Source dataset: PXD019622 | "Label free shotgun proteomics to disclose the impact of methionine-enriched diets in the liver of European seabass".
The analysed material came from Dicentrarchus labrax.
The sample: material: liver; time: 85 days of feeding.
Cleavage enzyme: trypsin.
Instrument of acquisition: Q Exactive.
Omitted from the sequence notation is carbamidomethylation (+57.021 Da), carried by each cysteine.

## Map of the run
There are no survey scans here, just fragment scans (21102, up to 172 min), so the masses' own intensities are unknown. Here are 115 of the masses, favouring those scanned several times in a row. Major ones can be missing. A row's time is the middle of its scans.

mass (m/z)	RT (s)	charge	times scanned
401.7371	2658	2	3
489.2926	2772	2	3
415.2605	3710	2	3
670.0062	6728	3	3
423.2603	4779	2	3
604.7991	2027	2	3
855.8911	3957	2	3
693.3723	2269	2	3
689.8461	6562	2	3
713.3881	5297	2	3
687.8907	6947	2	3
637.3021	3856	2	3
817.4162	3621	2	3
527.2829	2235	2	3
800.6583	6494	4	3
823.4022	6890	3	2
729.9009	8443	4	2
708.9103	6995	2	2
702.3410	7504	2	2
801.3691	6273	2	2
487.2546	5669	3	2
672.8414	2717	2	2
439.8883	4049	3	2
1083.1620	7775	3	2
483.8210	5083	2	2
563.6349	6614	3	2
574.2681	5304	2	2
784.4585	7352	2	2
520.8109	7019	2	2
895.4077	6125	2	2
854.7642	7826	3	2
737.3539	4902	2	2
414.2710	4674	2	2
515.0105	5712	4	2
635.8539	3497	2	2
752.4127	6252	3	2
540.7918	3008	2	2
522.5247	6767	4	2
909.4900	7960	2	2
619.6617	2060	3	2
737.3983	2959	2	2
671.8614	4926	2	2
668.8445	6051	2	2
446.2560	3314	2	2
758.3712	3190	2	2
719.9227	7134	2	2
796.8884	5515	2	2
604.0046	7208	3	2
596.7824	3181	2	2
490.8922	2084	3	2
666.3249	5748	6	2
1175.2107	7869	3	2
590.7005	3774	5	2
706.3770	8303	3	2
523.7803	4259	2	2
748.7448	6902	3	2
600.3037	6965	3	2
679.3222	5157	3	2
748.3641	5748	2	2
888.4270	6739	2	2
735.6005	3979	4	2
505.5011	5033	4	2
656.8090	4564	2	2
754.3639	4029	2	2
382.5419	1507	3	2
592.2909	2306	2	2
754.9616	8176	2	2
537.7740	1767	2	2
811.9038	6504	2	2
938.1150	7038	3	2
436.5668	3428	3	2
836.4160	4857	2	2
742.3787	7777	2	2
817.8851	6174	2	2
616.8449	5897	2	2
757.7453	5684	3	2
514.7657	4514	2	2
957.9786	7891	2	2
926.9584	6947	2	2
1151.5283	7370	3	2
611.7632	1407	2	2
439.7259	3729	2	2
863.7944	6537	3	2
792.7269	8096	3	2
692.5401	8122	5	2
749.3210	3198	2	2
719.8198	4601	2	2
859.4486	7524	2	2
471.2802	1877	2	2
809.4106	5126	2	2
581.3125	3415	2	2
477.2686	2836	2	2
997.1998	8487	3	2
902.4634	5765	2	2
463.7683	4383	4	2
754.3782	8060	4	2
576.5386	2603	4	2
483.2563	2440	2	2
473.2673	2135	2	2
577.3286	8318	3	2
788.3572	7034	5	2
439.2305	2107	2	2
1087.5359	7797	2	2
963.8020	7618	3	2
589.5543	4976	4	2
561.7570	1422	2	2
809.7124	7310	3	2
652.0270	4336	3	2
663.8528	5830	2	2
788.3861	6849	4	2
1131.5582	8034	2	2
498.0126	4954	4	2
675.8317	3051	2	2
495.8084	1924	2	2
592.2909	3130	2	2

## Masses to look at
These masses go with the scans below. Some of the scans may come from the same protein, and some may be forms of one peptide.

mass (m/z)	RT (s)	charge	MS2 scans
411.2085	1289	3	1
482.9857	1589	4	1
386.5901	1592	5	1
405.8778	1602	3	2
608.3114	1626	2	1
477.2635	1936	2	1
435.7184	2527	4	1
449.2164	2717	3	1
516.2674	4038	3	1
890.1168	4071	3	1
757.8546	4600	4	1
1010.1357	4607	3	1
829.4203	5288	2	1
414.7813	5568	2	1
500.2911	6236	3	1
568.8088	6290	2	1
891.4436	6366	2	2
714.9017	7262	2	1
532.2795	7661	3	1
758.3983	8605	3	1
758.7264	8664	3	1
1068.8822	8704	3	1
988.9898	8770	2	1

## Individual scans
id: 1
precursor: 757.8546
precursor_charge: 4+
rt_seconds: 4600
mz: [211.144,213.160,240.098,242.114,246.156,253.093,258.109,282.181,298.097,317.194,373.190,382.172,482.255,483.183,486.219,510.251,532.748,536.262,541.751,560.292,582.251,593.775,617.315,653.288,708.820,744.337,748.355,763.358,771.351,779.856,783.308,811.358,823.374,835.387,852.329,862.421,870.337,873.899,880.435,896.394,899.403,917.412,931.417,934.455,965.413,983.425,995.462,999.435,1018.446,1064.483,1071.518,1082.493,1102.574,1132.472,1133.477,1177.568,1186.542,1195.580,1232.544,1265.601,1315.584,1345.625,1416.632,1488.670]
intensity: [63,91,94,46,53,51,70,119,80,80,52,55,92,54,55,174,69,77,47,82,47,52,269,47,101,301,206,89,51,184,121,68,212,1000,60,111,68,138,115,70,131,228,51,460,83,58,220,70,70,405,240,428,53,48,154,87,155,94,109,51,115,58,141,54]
Candidates, best first:
1. VLCHPSSVDSLSTSAATEDHVSMGGWAAR [0.99]
Source protein: Histidine ammonia-lyase (hal, A0A8C4IAH0)
Fragment assignments:
213.160: b2
246.156: y2
253.093: internal-DH
298.097: internal-CH
317.194: y3
373.190: b3
482.255: a4
483.183: internal-TEDH
486.219: internal-PSSVD
510.251: b4
532.748: b10-18^2+
536.262: y10^2+
541.751: b10^2+
560.292: y5
593.775: y11^2+
617.315: y6
708.820: y13^2+
744.337: y14^2+
748.355: y7
763.358: b7-18
779.856: y15^2+
823.374: y16^2+
835.387: y8
862.421: b8-18
873.899: y17^2+
880.435: b8
917.412: y18^2+
934.455: y9
995.462: b9
1064.483: b10-18
1071.518: y10
1082.493: b10
1177.568: b11-18
1186.542: y11
1195.580: b11
1315.584: y12
1416.632: y13

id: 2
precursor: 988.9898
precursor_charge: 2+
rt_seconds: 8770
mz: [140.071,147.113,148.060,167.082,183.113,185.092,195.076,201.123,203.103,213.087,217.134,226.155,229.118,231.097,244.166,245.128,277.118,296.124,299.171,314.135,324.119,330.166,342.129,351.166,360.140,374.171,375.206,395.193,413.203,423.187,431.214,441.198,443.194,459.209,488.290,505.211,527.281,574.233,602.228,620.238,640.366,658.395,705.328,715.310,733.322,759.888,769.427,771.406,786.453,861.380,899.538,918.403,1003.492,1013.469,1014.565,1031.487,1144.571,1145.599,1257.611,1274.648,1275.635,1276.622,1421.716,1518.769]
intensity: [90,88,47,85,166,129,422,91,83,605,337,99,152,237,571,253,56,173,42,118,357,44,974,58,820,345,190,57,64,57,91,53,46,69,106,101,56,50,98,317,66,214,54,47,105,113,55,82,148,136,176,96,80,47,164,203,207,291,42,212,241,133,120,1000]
Candidates, best first:
1. ETEVPFEMDIQGLLMPK [0.99]
Source protein: Cytochrome P450 3A (A0EPJ8)
Fragment assignments:
147.113: y1
201.123: internal-EV-28
203.103: a2
213.087: b2-18
217.134: internal-PF-28
226.155: y2-18
229.118: internal-EV
231.097: b2
244.166: y2
245.128: internal-PF
277.118: internal-FE
299.171: internal-IQG
330.166: internal-TEV
342.129: b3-18
360.140: b3
374.171: internal-PFE
375.206: y3
431.214: a4
441.198: b4-18
459.209: b4
488.290: y4
505.211: internal-PFEM
620.238: internal-PFEMD
658.395: y6
733.322: internal-PFEMDI
759.888: y13^2+
769.427: y7-17
786.453: y7
899.538: y8
1014.565: y9
1145.599: y10
1257.611: y11-17
1274.648: y11
1421.716: y12
1518.769: y13

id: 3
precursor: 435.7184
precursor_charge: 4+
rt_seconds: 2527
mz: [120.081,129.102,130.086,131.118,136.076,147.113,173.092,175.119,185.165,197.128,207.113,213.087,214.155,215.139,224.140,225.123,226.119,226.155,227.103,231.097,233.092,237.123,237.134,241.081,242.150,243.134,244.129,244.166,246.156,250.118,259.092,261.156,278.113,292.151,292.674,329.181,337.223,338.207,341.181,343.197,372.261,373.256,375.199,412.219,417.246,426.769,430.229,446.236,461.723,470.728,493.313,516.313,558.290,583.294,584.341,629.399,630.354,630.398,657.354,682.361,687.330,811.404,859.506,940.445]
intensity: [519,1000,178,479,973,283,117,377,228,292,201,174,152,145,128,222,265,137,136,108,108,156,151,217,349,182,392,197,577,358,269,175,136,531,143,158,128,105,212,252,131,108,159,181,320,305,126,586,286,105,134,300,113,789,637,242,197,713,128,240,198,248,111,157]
Candidates, best first:
1. KDVSQELEEVHAEAR [0.99]
Source protein: Major facilitator superfamily (MFS) profile domain-containing protein (slc2a9l2, A0A8C4NXV5)
Fragment assignments:
175.119: y1
226.119: b2-18
227.103: b2-17
244.129: b2
246.156: y2
292.151: y5^2+
343.197: b3
375.199: y3
412.219: b4-18
430.229: b4
446.236: y4
461.723: y8-18^2+
470.728: y8^2+
558.290: b5
583.294: y5
682.361: y6
687.330: b6
811.404: y7
940.445: y8

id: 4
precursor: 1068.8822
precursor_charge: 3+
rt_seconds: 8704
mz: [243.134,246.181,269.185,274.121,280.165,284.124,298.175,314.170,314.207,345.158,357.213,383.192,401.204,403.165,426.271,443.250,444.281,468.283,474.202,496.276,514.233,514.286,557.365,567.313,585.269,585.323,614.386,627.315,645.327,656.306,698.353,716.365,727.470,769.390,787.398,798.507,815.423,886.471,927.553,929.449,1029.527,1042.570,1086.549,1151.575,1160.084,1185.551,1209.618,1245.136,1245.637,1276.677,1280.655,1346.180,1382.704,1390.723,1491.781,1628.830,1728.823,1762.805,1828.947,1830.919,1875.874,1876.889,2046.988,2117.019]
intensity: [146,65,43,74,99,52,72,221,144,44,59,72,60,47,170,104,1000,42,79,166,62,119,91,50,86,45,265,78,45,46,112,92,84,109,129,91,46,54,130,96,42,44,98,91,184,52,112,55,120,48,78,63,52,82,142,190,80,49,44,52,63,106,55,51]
Candidates, best first:
1. TVIEAMAAVFGGTQSLHTNSFDEALGLPTVK [0.99]
Source protein: Methylmalonyl-CoA mutase, mitochondrial (mmut, A0A8C4I3N6)
Fragment assignments:
243.134: internal-IE
246.181: y2
274.121: internal-AMA
280.165: internal-PTV-18
298.175: internal-PTV
314.170: internal-IEA
314.207: b3
345.158: internal-AMAA
403.165: internal-EAMA
426.271: y4-18
443.250: b4
444.281: y4
496.276: b5-18
514.286: b5
557.365: y5
614.386: y6
627.315: b6-18
645.327: b6
698.353: b7-18
716.365: b7
727.470: y7
769.390: b8-18
787.398: b8
798.507: y8
886.471: b9
927.553: y9
1029.527: y19^2+
1042.570: y10
1086.549: y21^2+
1151.575: y22-17^2+
1160.084: y22^2+
1209.618: y23^2+
1245.136: y24^2+
1245.637: y24^2+ M+1
1276.677: y12
1280.655: y25^2+
1346.180: y26^2+
1390.723: y13
1491.781: y14
1628.830: y15
1828.947: y17

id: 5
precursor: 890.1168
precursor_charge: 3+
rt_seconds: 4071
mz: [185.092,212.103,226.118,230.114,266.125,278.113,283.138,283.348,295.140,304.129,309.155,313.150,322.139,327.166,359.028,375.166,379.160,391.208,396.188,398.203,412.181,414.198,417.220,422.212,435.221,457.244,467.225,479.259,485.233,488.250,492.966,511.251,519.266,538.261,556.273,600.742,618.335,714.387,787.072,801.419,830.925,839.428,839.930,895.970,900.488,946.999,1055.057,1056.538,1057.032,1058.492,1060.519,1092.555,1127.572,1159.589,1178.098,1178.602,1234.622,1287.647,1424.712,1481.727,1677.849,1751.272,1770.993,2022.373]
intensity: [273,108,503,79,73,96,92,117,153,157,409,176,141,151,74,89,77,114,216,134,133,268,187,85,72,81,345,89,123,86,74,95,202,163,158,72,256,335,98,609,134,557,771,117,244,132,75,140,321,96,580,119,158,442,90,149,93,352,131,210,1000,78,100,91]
Candidates, best first:
1. SPQTAAGYTIPVGHQVCVSPTVNQR isolated at M+1 [0.99]
Source protein: Lanosterol 14-alpha demethylase (A0A8P4K4J6)
Fragment assignments:
185.092: b2
212.103: internal-QT-18
226.118: internal-PQ
230.114: internal-QT
266.125: internal-HQ
295.140: b3-18
304.129: internal-GYT-18
309.155: internal-PQT-18
313.150: b3
322.139: internal-GYT
327.166: internal-PQT
391.208: internal-PVGH
396.188: b4-18
398.203: internal-PQTA
414.198: b4
417.220: y3
422.212: internal-VGHQ
435.221: internal-GYTI
457.244: a5
467.225: b5-18
485.233: b5
519.266: internal-PVGHQ
538.261: b6-18
556.273: b6
618.335: internal-PVGHQV
714.387: y6
801.419: y7
839.428: y15^2+
839.930: y15^2+ M+1
895.970: y16^2+
900.488: y8
1056.538: y19^2+
1057.032: y19^2+ M+1
1060.519: y9
1127.572: y21^2+
1159.589: y10
1178.098: y22^2+
1178.602: y22^2+ M+1
1287.647: y11
1424.712: y12
1481.727: y13
1677.849: y15

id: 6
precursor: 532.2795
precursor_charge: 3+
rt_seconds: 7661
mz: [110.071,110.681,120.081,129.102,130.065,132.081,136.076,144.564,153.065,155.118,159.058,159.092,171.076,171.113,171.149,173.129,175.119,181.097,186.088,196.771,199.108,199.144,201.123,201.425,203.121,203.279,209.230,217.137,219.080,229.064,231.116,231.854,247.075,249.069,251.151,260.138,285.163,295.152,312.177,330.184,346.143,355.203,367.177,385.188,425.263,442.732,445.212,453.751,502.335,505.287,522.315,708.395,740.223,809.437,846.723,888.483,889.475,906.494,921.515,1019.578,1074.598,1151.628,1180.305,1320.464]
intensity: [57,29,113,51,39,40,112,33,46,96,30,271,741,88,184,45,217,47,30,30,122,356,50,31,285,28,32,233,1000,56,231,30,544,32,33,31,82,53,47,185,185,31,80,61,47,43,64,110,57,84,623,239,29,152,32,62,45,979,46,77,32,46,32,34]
Candidates, best first:
1. DMVVMIPTWPLHR [0.99]
Source protein: Cytochrome P450 3A (A0EPJ8)
Fragment assignments:
110.071: H immonium
159.092: W immonium
171.113: internal-PT-28
171.149: internal-VV-28
175.119: y1
181.097: internal-PT-18
199.108: internal-PT
199.144: internal-VV
203.121: internal-MV-28
219.080: a2
229.064: b2-18
231.116: internal-MV
247.075: b2
251.151: internal-LH
295.152: y2-17
312.177: y2
330.184: internal-MVV
346.143: b3
367.177: internal-PTW-18
385.188: internal-PTW
425.263: y3
445.212: b4
453.751: y7^2+
505.287: y4-17
522.315: y4
708.395: y5
809.437: y6
888.483: y7-18
889.475: y7-17
906.494: y7
1019.578: y8

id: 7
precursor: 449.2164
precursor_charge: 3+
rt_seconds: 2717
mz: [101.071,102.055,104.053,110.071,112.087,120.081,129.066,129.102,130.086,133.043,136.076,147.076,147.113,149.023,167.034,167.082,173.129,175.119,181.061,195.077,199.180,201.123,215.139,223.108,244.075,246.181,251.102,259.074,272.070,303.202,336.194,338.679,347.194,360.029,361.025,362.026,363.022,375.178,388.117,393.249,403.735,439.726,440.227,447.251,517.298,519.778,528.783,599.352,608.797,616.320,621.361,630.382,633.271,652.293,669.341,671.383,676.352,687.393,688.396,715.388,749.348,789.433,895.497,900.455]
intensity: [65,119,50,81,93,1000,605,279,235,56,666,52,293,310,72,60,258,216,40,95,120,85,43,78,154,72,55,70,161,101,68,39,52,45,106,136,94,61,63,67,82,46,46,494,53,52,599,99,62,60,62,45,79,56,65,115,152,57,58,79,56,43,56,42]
Candidates, best first:
1. ECYSLFTNRR [0.99]
Source protein: Cytochrome P450 3A (A0EPJ8)
Fragment assignments:
102.055: a1
112.087: R-17 immonium
120.081: F immonium
133.043: C(cam) immonium
136.076: Y immonium
173.129: internal-SL-28
175.119: y1
201.123: internal-SL
223.108: internal-YS-28
251.102: internal-YS
272.070: b2-18
338.679: y5-17^2+
347.194: y5^2+
403.735: y6^2+
447.251: y7^2+
519.778: y8-18^2+
528.783: y8^2+
608.797: y9^2+
676.352: y5-17
789.433: y6-17

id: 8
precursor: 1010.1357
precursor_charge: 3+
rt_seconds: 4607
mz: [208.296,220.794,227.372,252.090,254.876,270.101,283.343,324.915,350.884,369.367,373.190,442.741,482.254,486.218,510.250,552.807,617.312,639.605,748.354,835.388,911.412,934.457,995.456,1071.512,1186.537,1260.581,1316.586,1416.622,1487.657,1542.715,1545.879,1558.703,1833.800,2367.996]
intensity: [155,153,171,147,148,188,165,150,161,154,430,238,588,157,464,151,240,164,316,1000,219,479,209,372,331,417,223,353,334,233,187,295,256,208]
Same neutral mass as scan 1, in a different charge state and at about the same time. Shared peaks include that scan's b9, y6, y7, y8, y9, y10, y11 and y13.
Candidates, best first:
1. VLCHPSSVDSLSTSAATEDHVSMGGWAAR [0.90]
Source protein: Histidine ammonia-lyase (hal, A0A8C4IAH0)
Fragment assignments:
373.190: b3
482.254: a4
486.218: internal-PSSVD
510.250: b4
617.312: y6
748.354: y7
835.388: y8
934.457: y9
995.456: b9
1071.512: y10
1186.537: y11
1416.622: y13
1487.657: y14
1558.703: y15
1833.800: y18

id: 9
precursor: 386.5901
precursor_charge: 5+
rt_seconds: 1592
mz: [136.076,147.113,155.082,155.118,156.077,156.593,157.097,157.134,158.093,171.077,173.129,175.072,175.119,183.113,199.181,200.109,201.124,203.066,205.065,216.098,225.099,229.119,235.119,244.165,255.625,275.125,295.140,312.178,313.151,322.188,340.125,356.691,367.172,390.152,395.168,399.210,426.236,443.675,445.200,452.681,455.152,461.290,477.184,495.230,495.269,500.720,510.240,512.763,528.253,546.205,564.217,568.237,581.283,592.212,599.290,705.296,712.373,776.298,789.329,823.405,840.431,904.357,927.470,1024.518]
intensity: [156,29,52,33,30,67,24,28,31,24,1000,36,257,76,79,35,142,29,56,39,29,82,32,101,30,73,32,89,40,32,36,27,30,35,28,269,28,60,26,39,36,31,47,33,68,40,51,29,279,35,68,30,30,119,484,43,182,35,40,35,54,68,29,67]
Candidates, best first:
1. SLLDSDHHPSQIAESHR [0.99]
Source protein: Histidine ammonia-lyase (hal, A0A8C4IAH0)
Fragment assignments:
156.593: y2^2+
158.093: y1-17
173.129: a2
175.072: internal-DS-28
175.119: y1
183.113: b2-18
200.109: y3^2+
201.124: b2
203.066: internal-DS
216.098: internal-SQ
225.099: internal-SH
229.119: internal-LD
235.119: internal-HP
255.625: y4-18^2+
275.125: internal-HH
295.140: internal-PSQ-18
312.178: y2
313.151: internal-PSQ
340.125: internal-SDH
356.691: y6^2+
390.152: internal-DHH
399.210: y3
426.236: internal-PSQI
455.152: internal-DSDH
477.184: internal-SDHH
510.240: y4-18
512.763: y9^2+
528.253: y4
599.290: y5
712.373: y6
823.405: y7-17
840.431: y7
927.470: y8
1024.518: y9

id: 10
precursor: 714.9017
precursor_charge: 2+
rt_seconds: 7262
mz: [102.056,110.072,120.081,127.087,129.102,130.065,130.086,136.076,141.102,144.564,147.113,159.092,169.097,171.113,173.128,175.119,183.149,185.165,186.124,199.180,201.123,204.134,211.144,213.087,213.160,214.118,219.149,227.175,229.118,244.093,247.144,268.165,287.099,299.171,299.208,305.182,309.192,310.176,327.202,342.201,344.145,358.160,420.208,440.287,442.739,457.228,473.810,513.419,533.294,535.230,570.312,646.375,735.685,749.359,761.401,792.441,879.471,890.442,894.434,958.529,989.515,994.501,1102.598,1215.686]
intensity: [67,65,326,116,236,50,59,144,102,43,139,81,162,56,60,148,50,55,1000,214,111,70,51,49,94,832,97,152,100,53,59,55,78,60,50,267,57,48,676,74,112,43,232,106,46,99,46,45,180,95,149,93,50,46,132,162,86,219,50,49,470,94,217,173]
Candidates, best first:
1. NVLIVEDIIDTGK [0.99]
Source protein: Hypoxanthine phosphoribosyltransferase (hprt1, A0A8P4K156)
Fragment assignments:
102.056: E immonium
129.102: y1-18
130.086: y1-17
147.113: y1
185.165: internal-VL-28
186.124: a2
199.180: internal-LI-28
201.123: internal-VE-28
204.134: y2
213.160: internal-VL
214.118: b2
227.175: internal-LI
229.118: internal-VE
299.208: a3
305.182: y3
309.192: b3-18
310.176: b3-17
327.202: b3
342.201: internal-IVE
344.145: internal-VED
358.160: internal-EDI
420.208: y4
440.287: b4
457.228: internal-IVED
533.294: y5
646.375: y6
761.401: y7
890.442: y8
989.515: y9
1102.598: y10
1215.686: y11

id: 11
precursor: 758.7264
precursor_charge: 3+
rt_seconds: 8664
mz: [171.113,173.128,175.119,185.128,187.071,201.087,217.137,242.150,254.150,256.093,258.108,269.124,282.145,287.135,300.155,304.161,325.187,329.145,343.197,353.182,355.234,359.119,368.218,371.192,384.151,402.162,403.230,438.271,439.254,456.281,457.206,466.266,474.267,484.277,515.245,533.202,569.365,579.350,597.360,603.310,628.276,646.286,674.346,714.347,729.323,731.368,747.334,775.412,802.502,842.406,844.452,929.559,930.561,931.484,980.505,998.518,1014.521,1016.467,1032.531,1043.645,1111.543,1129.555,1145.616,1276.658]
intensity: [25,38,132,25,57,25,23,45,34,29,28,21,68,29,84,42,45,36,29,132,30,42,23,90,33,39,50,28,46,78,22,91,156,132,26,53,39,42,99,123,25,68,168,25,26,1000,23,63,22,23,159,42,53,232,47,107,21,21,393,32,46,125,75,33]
Candidates, best first:
1. EGLALIN(+0.98)GTQMITSLGAEAVER [0.95]
Source protein: Histidine ammonia-lyase (hal, A0A8C4IAH0)
Fragment assignments:
171.113: internal-GL
175.119: y1
185.128: internal-LA
187.071: b2
201.087: internal-AE
242.150: internal-GLA
258.108: internal-GAE
282.145: b3-18
287.135: y2-17
300.155: b3
304.161: y2
329.145: internal-GAEA
343.197: a4
353.182: b4-18
355.234: internal-GLAL
371.192: b4
402.162: internal-N(+0.98)GTQ
403.230: y3
456.281: a5
466.266: b5-18
474.267: y4
484.277: b5
569.365: a6
579.350: b6-18
597.360: b6
603.310: y5
674.346: y6
714.347: y7-17
731.368: y7
844.452: y8
931.484: y9
980.505: b10-18
998.518: b10
1014.521: y10-18
1032.531: y10
1111.543: b11-18
1129.555: b11
1145.616: y11
1276.658: y12

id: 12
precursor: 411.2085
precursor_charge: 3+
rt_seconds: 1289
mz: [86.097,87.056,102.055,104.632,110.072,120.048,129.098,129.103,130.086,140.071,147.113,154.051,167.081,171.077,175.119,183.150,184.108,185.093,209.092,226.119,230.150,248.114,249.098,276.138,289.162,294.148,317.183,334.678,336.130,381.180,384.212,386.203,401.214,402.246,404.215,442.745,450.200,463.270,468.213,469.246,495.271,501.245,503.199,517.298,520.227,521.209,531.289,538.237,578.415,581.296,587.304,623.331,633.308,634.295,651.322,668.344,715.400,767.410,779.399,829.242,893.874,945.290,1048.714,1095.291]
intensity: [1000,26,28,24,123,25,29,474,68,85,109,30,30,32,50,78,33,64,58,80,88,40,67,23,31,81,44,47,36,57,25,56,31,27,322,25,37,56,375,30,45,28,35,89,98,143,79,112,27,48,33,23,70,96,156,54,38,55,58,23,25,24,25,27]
Candidates, best first:
1. QHSANLISSM(+15.99)K [0.99]
Source protein: Cytochrome P450 3A (A0EPJ8)
Fragment assignments:
86.097: L/I immonium
87.056: N immonium
110.072: H immonium
129.103: y1-18
130.086: y1-17
147.113: y1
230.150: y2-64
248.114: b2-18
249.098: b2-17
276.138: y2-18
294.148: y2
317.183: y3-64
336.130: b3-17
381.180: y3
386.203: internal-SANL
404.215: y4-64
450.200: y4-18
468.213: y4
517.298: y5-64
520.227: b5-18
521.209: b5-17
538.237: b5
581.296: y5
623.331: a6
633.308: b6-18
634.295: b6-17
651.322: b6

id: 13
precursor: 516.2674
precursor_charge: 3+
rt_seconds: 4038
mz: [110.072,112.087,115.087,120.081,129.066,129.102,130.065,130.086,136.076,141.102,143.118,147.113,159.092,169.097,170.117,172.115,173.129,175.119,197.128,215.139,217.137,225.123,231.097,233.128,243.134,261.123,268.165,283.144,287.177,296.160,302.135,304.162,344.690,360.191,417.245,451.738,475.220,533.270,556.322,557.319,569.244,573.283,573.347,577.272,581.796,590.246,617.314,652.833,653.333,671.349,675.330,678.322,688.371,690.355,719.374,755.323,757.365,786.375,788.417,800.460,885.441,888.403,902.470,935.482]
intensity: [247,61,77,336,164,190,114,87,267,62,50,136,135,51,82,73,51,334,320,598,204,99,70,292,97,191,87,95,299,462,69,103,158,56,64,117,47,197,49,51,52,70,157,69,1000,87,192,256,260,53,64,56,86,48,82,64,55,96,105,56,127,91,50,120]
Candidates, best first:
1. EIAAPYVDDLRER [0.99]
Source protein: Apolipoprotein A-IV (A0A8C4DD04)
Fragment assignments:
112.087: R-17 immonium
136.076: Y immonium
141.102: internal-AP-28
169.097: internal-AP
175.119: y1
215.139: a2
225.123: b2-18
233.128: internal-PY-28
243.134: b2
261.123: internal-PY
287.177: y4^2+
296.160: b3-18
304.162: y2
344.690: y5^2+
360.191: internal-PYV
451.738: y7^2+
475.220: internal-PYVD
533.270: y8^2+
556.322: y4-17
573.283: y9-17^2+
573.347: y4
581.796: y9^2+
590.246: internal-PYVDD
617.314: y10^2+
652.833: y11^2+
653.333: y11^2+ M+1
671.349: y5-17
678.322: b12-17^2+
688.371: y5
786.375: y6-17
885.441: y7-17
902.470: y7

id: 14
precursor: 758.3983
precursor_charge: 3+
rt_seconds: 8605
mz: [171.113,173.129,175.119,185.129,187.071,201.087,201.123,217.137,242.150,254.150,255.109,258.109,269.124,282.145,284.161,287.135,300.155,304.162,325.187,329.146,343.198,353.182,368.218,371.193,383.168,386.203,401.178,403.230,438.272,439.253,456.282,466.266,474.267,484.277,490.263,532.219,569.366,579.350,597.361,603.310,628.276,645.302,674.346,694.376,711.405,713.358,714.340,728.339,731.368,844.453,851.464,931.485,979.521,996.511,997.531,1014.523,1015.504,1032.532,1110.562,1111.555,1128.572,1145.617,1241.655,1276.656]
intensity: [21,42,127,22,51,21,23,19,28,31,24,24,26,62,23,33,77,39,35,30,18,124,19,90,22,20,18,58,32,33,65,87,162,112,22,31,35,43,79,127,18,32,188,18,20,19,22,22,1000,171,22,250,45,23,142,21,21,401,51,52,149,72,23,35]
Against scan 11, this peptide measures about 0.98 Da lighter. Recurring here: scan 11's y5, y6, y7, y8, y9, y10, y11 and y12. Moved by the same mass: that scan's b10 to 997.531, b11 to 1128.572.
Candidates, best first:
1. EGLALINGTQMITSLGAEAVER [0.99]
Source protein: Histidine ammonia-lyase (hal, A0A8C4IAH0)
Fragment assignments:
171.113: internal-GL
173.129: internal-SL-28
175.119: y1
185.129: internal-LA
187.071: b2
201.087: internal-AE
201.123: internal-SL
242.150: internal-GLA
258.109: internal-GAE
282.145: b3-18
287.135: y2-17
300.155: b3
304.162: y2
329.146: internal-GAEA
343.198: a4
353.182: b4-18
371.193: b4
386.203: y3-17
401.178: internal-NGTQ
403.230: y3
456.282: a5
466.266: b5-18
474.267: y4
484.277: b5
569.366: a6
579.350: b6-18
597.361: b6
603.310: y5
674.346: y6
694.376: b7-17
711.405: b7
713.358: y7-18
714.340: y7-17
731.368: y7
844.453: y8
851.464: b9-18
931.485: y9
979.521: b10-18
997.531: b10
1014.523: y10-18
1015.504: y10-17
1032.532: y10
1110.562: b11-18
1111.555: b11-17
1128.572: b11
1145.617: y11
1241.655: b12
1276.656: y12

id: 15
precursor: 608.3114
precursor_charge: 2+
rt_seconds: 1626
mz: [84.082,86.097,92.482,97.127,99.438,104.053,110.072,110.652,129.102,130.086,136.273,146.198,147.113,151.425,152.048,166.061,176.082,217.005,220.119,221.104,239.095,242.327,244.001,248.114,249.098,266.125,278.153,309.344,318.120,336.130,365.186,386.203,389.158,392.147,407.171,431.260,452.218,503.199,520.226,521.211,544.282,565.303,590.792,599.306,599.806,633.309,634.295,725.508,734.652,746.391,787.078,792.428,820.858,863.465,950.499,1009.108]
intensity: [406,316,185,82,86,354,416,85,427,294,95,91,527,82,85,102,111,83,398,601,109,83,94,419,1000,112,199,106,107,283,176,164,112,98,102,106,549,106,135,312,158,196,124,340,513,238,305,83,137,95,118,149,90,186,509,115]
Relative to scan 12, the neutral mass is about 16.00 Da lighter. Recurring here: that scan's y1. Moved by the same mass: scan 12's y2 to 278.153, y3 to 365.186, y4 to 452.218, y5 to 565.303.
Candidates, best first:
1. QHSANLISSMK [0.99]
Source protein: Cytochrome P450 3A (A0EPJ8)
Fragment assignments:
84.082: K-17 immonium
86.097: L/I immonium
104.053: M immonium
110.072: H immonium
129.102: y1-18
130.086: y1-17
147.113: y1
248.114: b2-18
249.098: b2-17
266.125: b2
278.153: y2
336.130: b3-17
365.186: y3
386.203: internal-SANL
407.171: b4-17
452.218: y4
520.226: b5-18
521.211: b5-17
544.282: y10^2+
565.303: y5
599.306: prec-18^2+
633.309: b6-18
634.295: b6-17
746.391: b7-18
792.428: y7
863.465: y8
950.499: y9

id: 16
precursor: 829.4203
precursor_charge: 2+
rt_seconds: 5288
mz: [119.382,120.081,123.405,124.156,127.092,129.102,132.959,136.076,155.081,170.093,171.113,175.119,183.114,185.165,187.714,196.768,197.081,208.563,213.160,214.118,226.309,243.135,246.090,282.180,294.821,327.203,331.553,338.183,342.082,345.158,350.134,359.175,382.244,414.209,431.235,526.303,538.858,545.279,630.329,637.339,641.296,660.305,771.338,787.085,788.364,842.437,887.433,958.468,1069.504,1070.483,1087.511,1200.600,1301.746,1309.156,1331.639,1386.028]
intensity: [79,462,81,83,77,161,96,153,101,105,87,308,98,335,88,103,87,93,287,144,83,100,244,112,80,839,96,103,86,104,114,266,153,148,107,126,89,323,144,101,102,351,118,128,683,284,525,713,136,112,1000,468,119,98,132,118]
Candidates, best first:
1. LVNMLEAVQDNQQR [0.99]
Source protein: Caveolae associated protein 2a (cavin2a, A0A8P4K539)
Fragment assignments:
171.113: internal-AV
175.119: y1
185.165: a2
213.160: b2
214.118: internal-VN
243.135: internal-LE
246.090: internal-NM
327.203: b3
345.158: internal-VNM
359.175: internal-NML
414.209: y3-17
431.235: y3
545.279: y4
660.305: y5
771.338: y6-17
788.364: y6
887.433: y7
958.468: y8
1069.504: y9-18
1070.483: y9-17
1087.511: y9
1200.600: y10
1331.639: y11

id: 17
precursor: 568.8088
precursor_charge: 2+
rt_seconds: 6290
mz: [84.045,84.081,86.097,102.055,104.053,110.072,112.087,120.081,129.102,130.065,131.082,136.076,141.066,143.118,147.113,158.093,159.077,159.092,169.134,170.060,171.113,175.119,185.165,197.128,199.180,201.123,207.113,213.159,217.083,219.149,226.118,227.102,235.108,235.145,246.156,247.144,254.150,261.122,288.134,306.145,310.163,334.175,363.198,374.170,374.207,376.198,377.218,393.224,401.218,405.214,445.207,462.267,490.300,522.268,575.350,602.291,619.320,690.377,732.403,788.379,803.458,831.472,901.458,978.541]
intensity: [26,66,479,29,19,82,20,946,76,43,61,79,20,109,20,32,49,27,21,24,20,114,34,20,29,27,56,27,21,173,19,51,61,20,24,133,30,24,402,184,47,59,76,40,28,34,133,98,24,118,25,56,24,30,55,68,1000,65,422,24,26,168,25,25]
Candidates, best first:
1. ASFVLPEFAR [0.99]
Source protein: Spermidine synthase (srm, A0A8C4IKX5)
Fragment assignments:
84.045: E-18 immonium
86.097: L/I immonium
102.055: E immonium
112.087: R-17 immonium
120.081: F immonium
131.082: a2
141.066: b2-18
158.093: y1-17
159.077: b2
175.119: y1
185.165: internal-VL-28
207.113: internal-SF-28
213.159: internal-VL
219.149: internal-FV-28
227.102: internal-PE
235.108: internal-SF
246.156: y2
247.144: internal-FV
288.134: b3-18
306.145: b3
310.163: y5^2+
334.175: internal-SFV
374.170: internal-PEF
376.198: y3-17
377.218: a4
393.224: y3
405.214: b4
445.207: internal-PEFA
522.268: y4
602.291: y5-17
619.320: y5
732.403: y6
831.472: y7
978.541: y8
Likely co-fragmented peptide: GIGSDKETILDLVTSR/3 at m/z 568.64, with b2 171.113, y3 363.198, y4 462.267, y5 575.350, y6 690.377, b8 788.379, y7 803.458, b9 901.458

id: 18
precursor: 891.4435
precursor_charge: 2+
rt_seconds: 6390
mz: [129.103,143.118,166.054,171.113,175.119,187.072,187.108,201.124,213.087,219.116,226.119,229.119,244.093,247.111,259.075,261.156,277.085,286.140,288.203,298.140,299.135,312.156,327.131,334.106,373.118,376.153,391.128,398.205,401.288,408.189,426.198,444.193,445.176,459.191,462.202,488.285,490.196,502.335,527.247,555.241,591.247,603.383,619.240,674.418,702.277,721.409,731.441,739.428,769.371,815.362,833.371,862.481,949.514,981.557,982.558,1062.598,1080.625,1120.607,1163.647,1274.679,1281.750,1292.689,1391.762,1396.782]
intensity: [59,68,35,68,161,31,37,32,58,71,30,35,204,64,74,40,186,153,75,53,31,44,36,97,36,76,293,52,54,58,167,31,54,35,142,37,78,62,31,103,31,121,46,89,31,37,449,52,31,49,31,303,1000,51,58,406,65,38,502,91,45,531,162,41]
Candidates, best first: unassigned

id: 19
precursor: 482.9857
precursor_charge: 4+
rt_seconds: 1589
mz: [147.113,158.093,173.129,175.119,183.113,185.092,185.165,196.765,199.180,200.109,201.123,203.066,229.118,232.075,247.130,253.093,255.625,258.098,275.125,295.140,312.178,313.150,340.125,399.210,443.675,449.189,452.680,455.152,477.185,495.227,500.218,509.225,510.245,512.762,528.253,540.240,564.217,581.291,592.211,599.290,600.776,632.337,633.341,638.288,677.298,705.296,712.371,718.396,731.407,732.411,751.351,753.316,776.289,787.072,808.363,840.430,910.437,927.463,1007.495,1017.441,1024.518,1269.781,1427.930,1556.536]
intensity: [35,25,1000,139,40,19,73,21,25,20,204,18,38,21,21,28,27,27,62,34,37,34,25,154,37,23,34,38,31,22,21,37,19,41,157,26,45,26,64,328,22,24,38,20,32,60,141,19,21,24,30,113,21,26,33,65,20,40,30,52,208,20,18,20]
The same neutral mass as scan 9, in a different charge state and at about the same time. The peaks in common include scan 9's y3^2+, y4, y5, y6, y7, y8, y9 and y9^2+.
Candidates, best first:
1. SLLDSDHHPSQIAESHR [0.99]
Source protein: Histidine ammonia-lyase (hal, A0A8C4IAH0)
Fragment assignments:
158.093: y1-17
173.129: a2
175.119: y1
183.113: b2-18
185.092: internal-PS
200.109: y3^2+
201.123: b2
203.066: internal-DS
229.118: internal-LD
247.130: internal-HH-28
253.093: internal-DH
255.625: y4-18^2+
275.125: internal-HH
295.140: internal-PSQ-18
312.178: y2
313.150: internal-PSQ
340.125: internal-SDH
399.210: y3
455.152: internal-DSDH
477.185: internal-SDHH
510.245: y4-18
512.762: y9^2+
528.253: y4
581.291: y10^2+
599.290: y5
712.371: y6
808.363: y14^2+
840.430: y7
910.437: y8-17
927.463: y8
1007.495: y9-17
1024.518: y9

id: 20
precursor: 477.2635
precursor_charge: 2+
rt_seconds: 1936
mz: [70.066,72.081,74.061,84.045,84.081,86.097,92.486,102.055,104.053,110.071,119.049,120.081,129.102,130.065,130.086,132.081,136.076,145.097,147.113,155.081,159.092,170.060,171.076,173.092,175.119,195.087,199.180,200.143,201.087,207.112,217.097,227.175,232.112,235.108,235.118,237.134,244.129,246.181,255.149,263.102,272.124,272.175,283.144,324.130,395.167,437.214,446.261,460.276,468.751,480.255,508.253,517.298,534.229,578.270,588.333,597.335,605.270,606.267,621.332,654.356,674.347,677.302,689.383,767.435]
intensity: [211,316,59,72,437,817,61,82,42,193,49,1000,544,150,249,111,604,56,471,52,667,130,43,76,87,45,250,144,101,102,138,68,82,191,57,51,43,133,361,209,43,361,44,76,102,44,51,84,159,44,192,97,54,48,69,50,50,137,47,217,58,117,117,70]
Candidates, best first:
1. WLGHEALK [0.99]
Source protein: Histidine ammonia-lyase (hal, A0A8C4IAH0)
Fragment assignments:
84.045: E-18 immonium
84.081: K-17 immonium
86.097: L/I immonium
102.055: E immonium
110.071: H immonium
129.102: y1-18
130.086: y1-17
147.113: y1
159.092: W immonium
272.175: a2
324.130: internal-GHE
395.167: internal-GHEA
437.214: internal-LGHE
460.276: y4
468.751: prec-17^2+
597.335: y5
654.356: y6
767.435: y7
Likely co-fragmented peptide: FDTAAAEVK/2 at m/z 476.24, with y2 246.181, b2 263.102, y4 446.261, y5 517.298, y6 588.333, y7 689.383

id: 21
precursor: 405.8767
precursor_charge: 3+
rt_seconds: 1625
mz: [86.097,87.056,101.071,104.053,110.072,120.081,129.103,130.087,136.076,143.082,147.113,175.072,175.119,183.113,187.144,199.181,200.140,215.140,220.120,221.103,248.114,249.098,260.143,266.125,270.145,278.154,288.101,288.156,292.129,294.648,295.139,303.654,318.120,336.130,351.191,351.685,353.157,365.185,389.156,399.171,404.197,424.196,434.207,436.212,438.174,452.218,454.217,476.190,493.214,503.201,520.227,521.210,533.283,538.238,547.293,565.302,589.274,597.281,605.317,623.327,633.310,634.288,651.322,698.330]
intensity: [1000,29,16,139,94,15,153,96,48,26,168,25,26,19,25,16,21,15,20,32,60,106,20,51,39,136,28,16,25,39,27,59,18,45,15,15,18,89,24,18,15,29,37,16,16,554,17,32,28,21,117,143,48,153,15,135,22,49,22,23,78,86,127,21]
The same neutral mass as scan 15, at another charge and at about the same time. Shared peaks include that scan's b2, y1, y2, y3, y4 and y5.
Candidates, best first:
1. QHSANLISSMK [0.99]
Source protein: Cytochrome P450 3A (A0EPJ8)
Fragment assignments:
86.097: L/I immonium
87.056: N immonium
101.071: a1
104.053: M immonium
110.072: H immonium
129.103: y1-18
130.087: y1-17
147.113: y1
175.072: internal-SS
248.114: b2-18
249.098: b2-17
260.143: y2-18
266.125: b2
270.145: internal-ISS-18
278.154: y2
288.156: internal-ISS
336.130: b3-17
353.157: b3
365.185: y3
424.196: b4
434.207: y4-18
452.218: y4
520.227: b5-18
521.210: b5-17
538.238: b5
547.293: y5-18
565.302: y5
623.327: a6
633.310: b6-18
651.322: b6

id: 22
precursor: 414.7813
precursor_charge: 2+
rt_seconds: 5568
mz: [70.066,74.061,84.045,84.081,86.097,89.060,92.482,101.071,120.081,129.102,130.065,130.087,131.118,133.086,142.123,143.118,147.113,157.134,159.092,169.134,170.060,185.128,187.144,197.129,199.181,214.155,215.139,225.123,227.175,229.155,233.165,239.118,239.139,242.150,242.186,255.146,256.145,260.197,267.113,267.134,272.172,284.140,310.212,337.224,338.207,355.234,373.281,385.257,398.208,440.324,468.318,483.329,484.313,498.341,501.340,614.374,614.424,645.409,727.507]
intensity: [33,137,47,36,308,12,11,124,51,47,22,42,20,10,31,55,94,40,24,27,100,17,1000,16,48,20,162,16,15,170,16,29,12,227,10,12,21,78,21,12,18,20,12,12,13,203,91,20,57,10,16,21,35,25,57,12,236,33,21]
Candidates, best first:
1. TLLQLLK [0.98]
Source protein: Hypoxanthine phosphoribosyltransferase (hprt1, A0A8P4K156)
Fragment assignments:
74.061: a1
84.045: Q-17 immonium
84.081: K-17 immonium
86.097: L/I immonium
101.071: Q immonium
129.102: y1-18
130.087: y1-17
147.113: y1
187.144: a2
197.129: b2-18
199.181: internal-LL-28
214.155: internal-LQ-28
215.139: b2
227.175: internal-LL
242.150: internal-LQ
242.186: y2-18
260.197: y2
310.212: b3-18
355.234: internal-LLQ
373.281: y3
468.318: internal-LLQL
483.329: y4-18
484.313: y4-17
501.340: y4
614.424: y5
727.507: y6

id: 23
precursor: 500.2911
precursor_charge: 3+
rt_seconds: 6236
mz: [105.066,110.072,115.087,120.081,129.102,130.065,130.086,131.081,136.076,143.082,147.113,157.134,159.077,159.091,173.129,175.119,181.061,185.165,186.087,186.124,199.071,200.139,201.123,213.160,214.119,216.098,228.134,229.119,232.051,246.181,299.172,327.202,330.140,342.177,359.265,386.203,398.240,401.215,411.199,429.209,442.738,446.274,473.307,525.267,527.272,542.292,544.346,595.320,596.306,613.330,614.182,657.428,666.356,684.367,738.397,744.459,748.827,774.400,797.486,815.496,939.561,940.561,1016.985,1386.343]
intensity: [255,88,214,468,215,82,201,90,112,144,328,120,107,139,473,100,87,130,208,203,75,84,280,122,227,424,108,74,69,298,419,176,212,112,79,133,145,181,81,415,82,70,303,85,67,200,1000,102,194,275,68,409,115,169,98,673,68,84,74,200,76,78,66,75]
Candidates, best first:
1. SQNVLAAASIANIVK [0.99]
Source protein: T-complex protein 1 subunit alpha (tcp1, A0A8P4G7X0)
Fragment assignments:
115.087: internal-AA-28
129.102: y1-18
130.086: y1-17
131.081: internal-AS-28
143.082: internal-AA
147.113: y1
159.077: internal-AS
173.129: internal-SI-28
185.165: internal-VL-28
186.087: internal-AN
186.124: internal-NV-28
199.071: b2-17
200.139: internal-NI-28
201.123: internal-SI
213.160: internal-VL
214.119: internal-NV
216.098: b2
228.134: internal-NI
246.181: y2
299.172: internal-IAN
327.202: internal-NVL
330.140: b3
342.177: internal-QNV
359.265: y3
386.203: internal-SIAN
398.240: internal-NVLA
401.215: a4
411.199: b4-18
429.209: b4
473.307: y4
525.267: b5-17
542.292: b5
544.346: y5
595.320: b6-18
596.306: b6-17
613.330: b6
657.428: y6
666.356: b7-18
684.367: b7
744.459: y7
797.486: y8-18
815.496: y8
939.561: y10-18
940.561: y10-18 M+1

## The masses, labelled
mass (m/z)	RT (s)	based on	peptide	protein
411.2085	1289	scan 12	QHSANLISSM(+15.99)K	Cytochrome P450 3A (A0EPJ8)
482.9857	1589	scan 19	SLLDSDHHPSQIAESHR	hal
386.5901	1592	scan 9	SLLDSDHHPSQIAESHR	hal
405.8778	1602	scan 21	QHSANLISSMK	Cytochrome P450 3A (A0EPJ8)
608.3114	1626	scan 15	QHSANLISSMK	Cytochrome P450 3A (A0EPJ8)
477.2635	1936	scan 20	WLGHEALK	hal
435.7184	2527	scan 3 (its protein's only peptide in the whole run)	KDVSQELEEVHAEAR	slc2a9l2 (rests on one peptide)
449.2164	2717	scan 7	ECYSLFTNRR	Cytochrome P450 3A (A0EPJ8)
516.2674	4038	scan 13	EIAAPYVDDLRER	Apolipoprotein A-IV (A0A8C4DD04)
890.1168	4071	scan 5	SPQTAAGYTIPVGHQVCVSPTVNQR isolated at M+1	Lanosterol 14-alpha demethylase (A0A8P4K4J6)
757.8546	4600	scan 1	VLCHPSSVDSLSTSAATEDHVSMGGWAAR	hal
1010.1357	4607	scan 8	VLCHPSSVDSLSTSAATEDHVSMGGWAAR	hal
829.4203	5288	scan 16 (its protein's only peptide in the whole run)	LVNMLEAVQDNQQR	cavin2a (rests on one peptide)
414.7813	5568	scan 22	TLLQLLK	hprt1
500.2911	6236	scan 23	SQNVLAAASIANIVK	tcp1
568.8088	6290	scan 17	ASFVLPEFAR	srm
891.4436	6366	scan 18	no label	-
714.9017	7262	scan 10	NVLIVEDIIDTGK	hprt1
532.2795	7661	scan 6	DMVVMIPTWPLHR	Cytochrome P450 3A (A0EPJ8)
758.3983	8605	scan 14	EGLALINGTQMITSLGAEAVER	hal
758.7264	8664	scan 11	EGLALIN(+0.98)GTQMITSLGAEAVER	hal
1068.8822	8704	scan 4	TVIEAMAAVFGGTQSLHTNSFDEALGLPTVK	mmut
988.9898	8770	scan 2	ETEVPFEMDIQGLLMPK	Cytochrome P450 3A (A0EPJ8)

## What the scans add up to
- Scans 1, 8, 9, 11, 14, 19 and 20: 4 peptides of Histidine ammonia-lyase (hal, A0A8C4IAH0). These scans cover residues 26-33, 301-322, 370-386 and 512-540 of its 654 residues.
- Scans 2, 6, 7, 12, 15 and 21: 4 peptides of Cytochrome P450 3A (A0EPJ8). These scans cover residues 97-106, 151-161, 394-406 and 473-489 of its 504 residues.
- Scans 10 and 22: 2 peptides of Hypoxanthine phosphoribosyltransferase (hprt1, A0A8P4K156). These scans cover residues 129-141 and 145-151 of its 218 residues.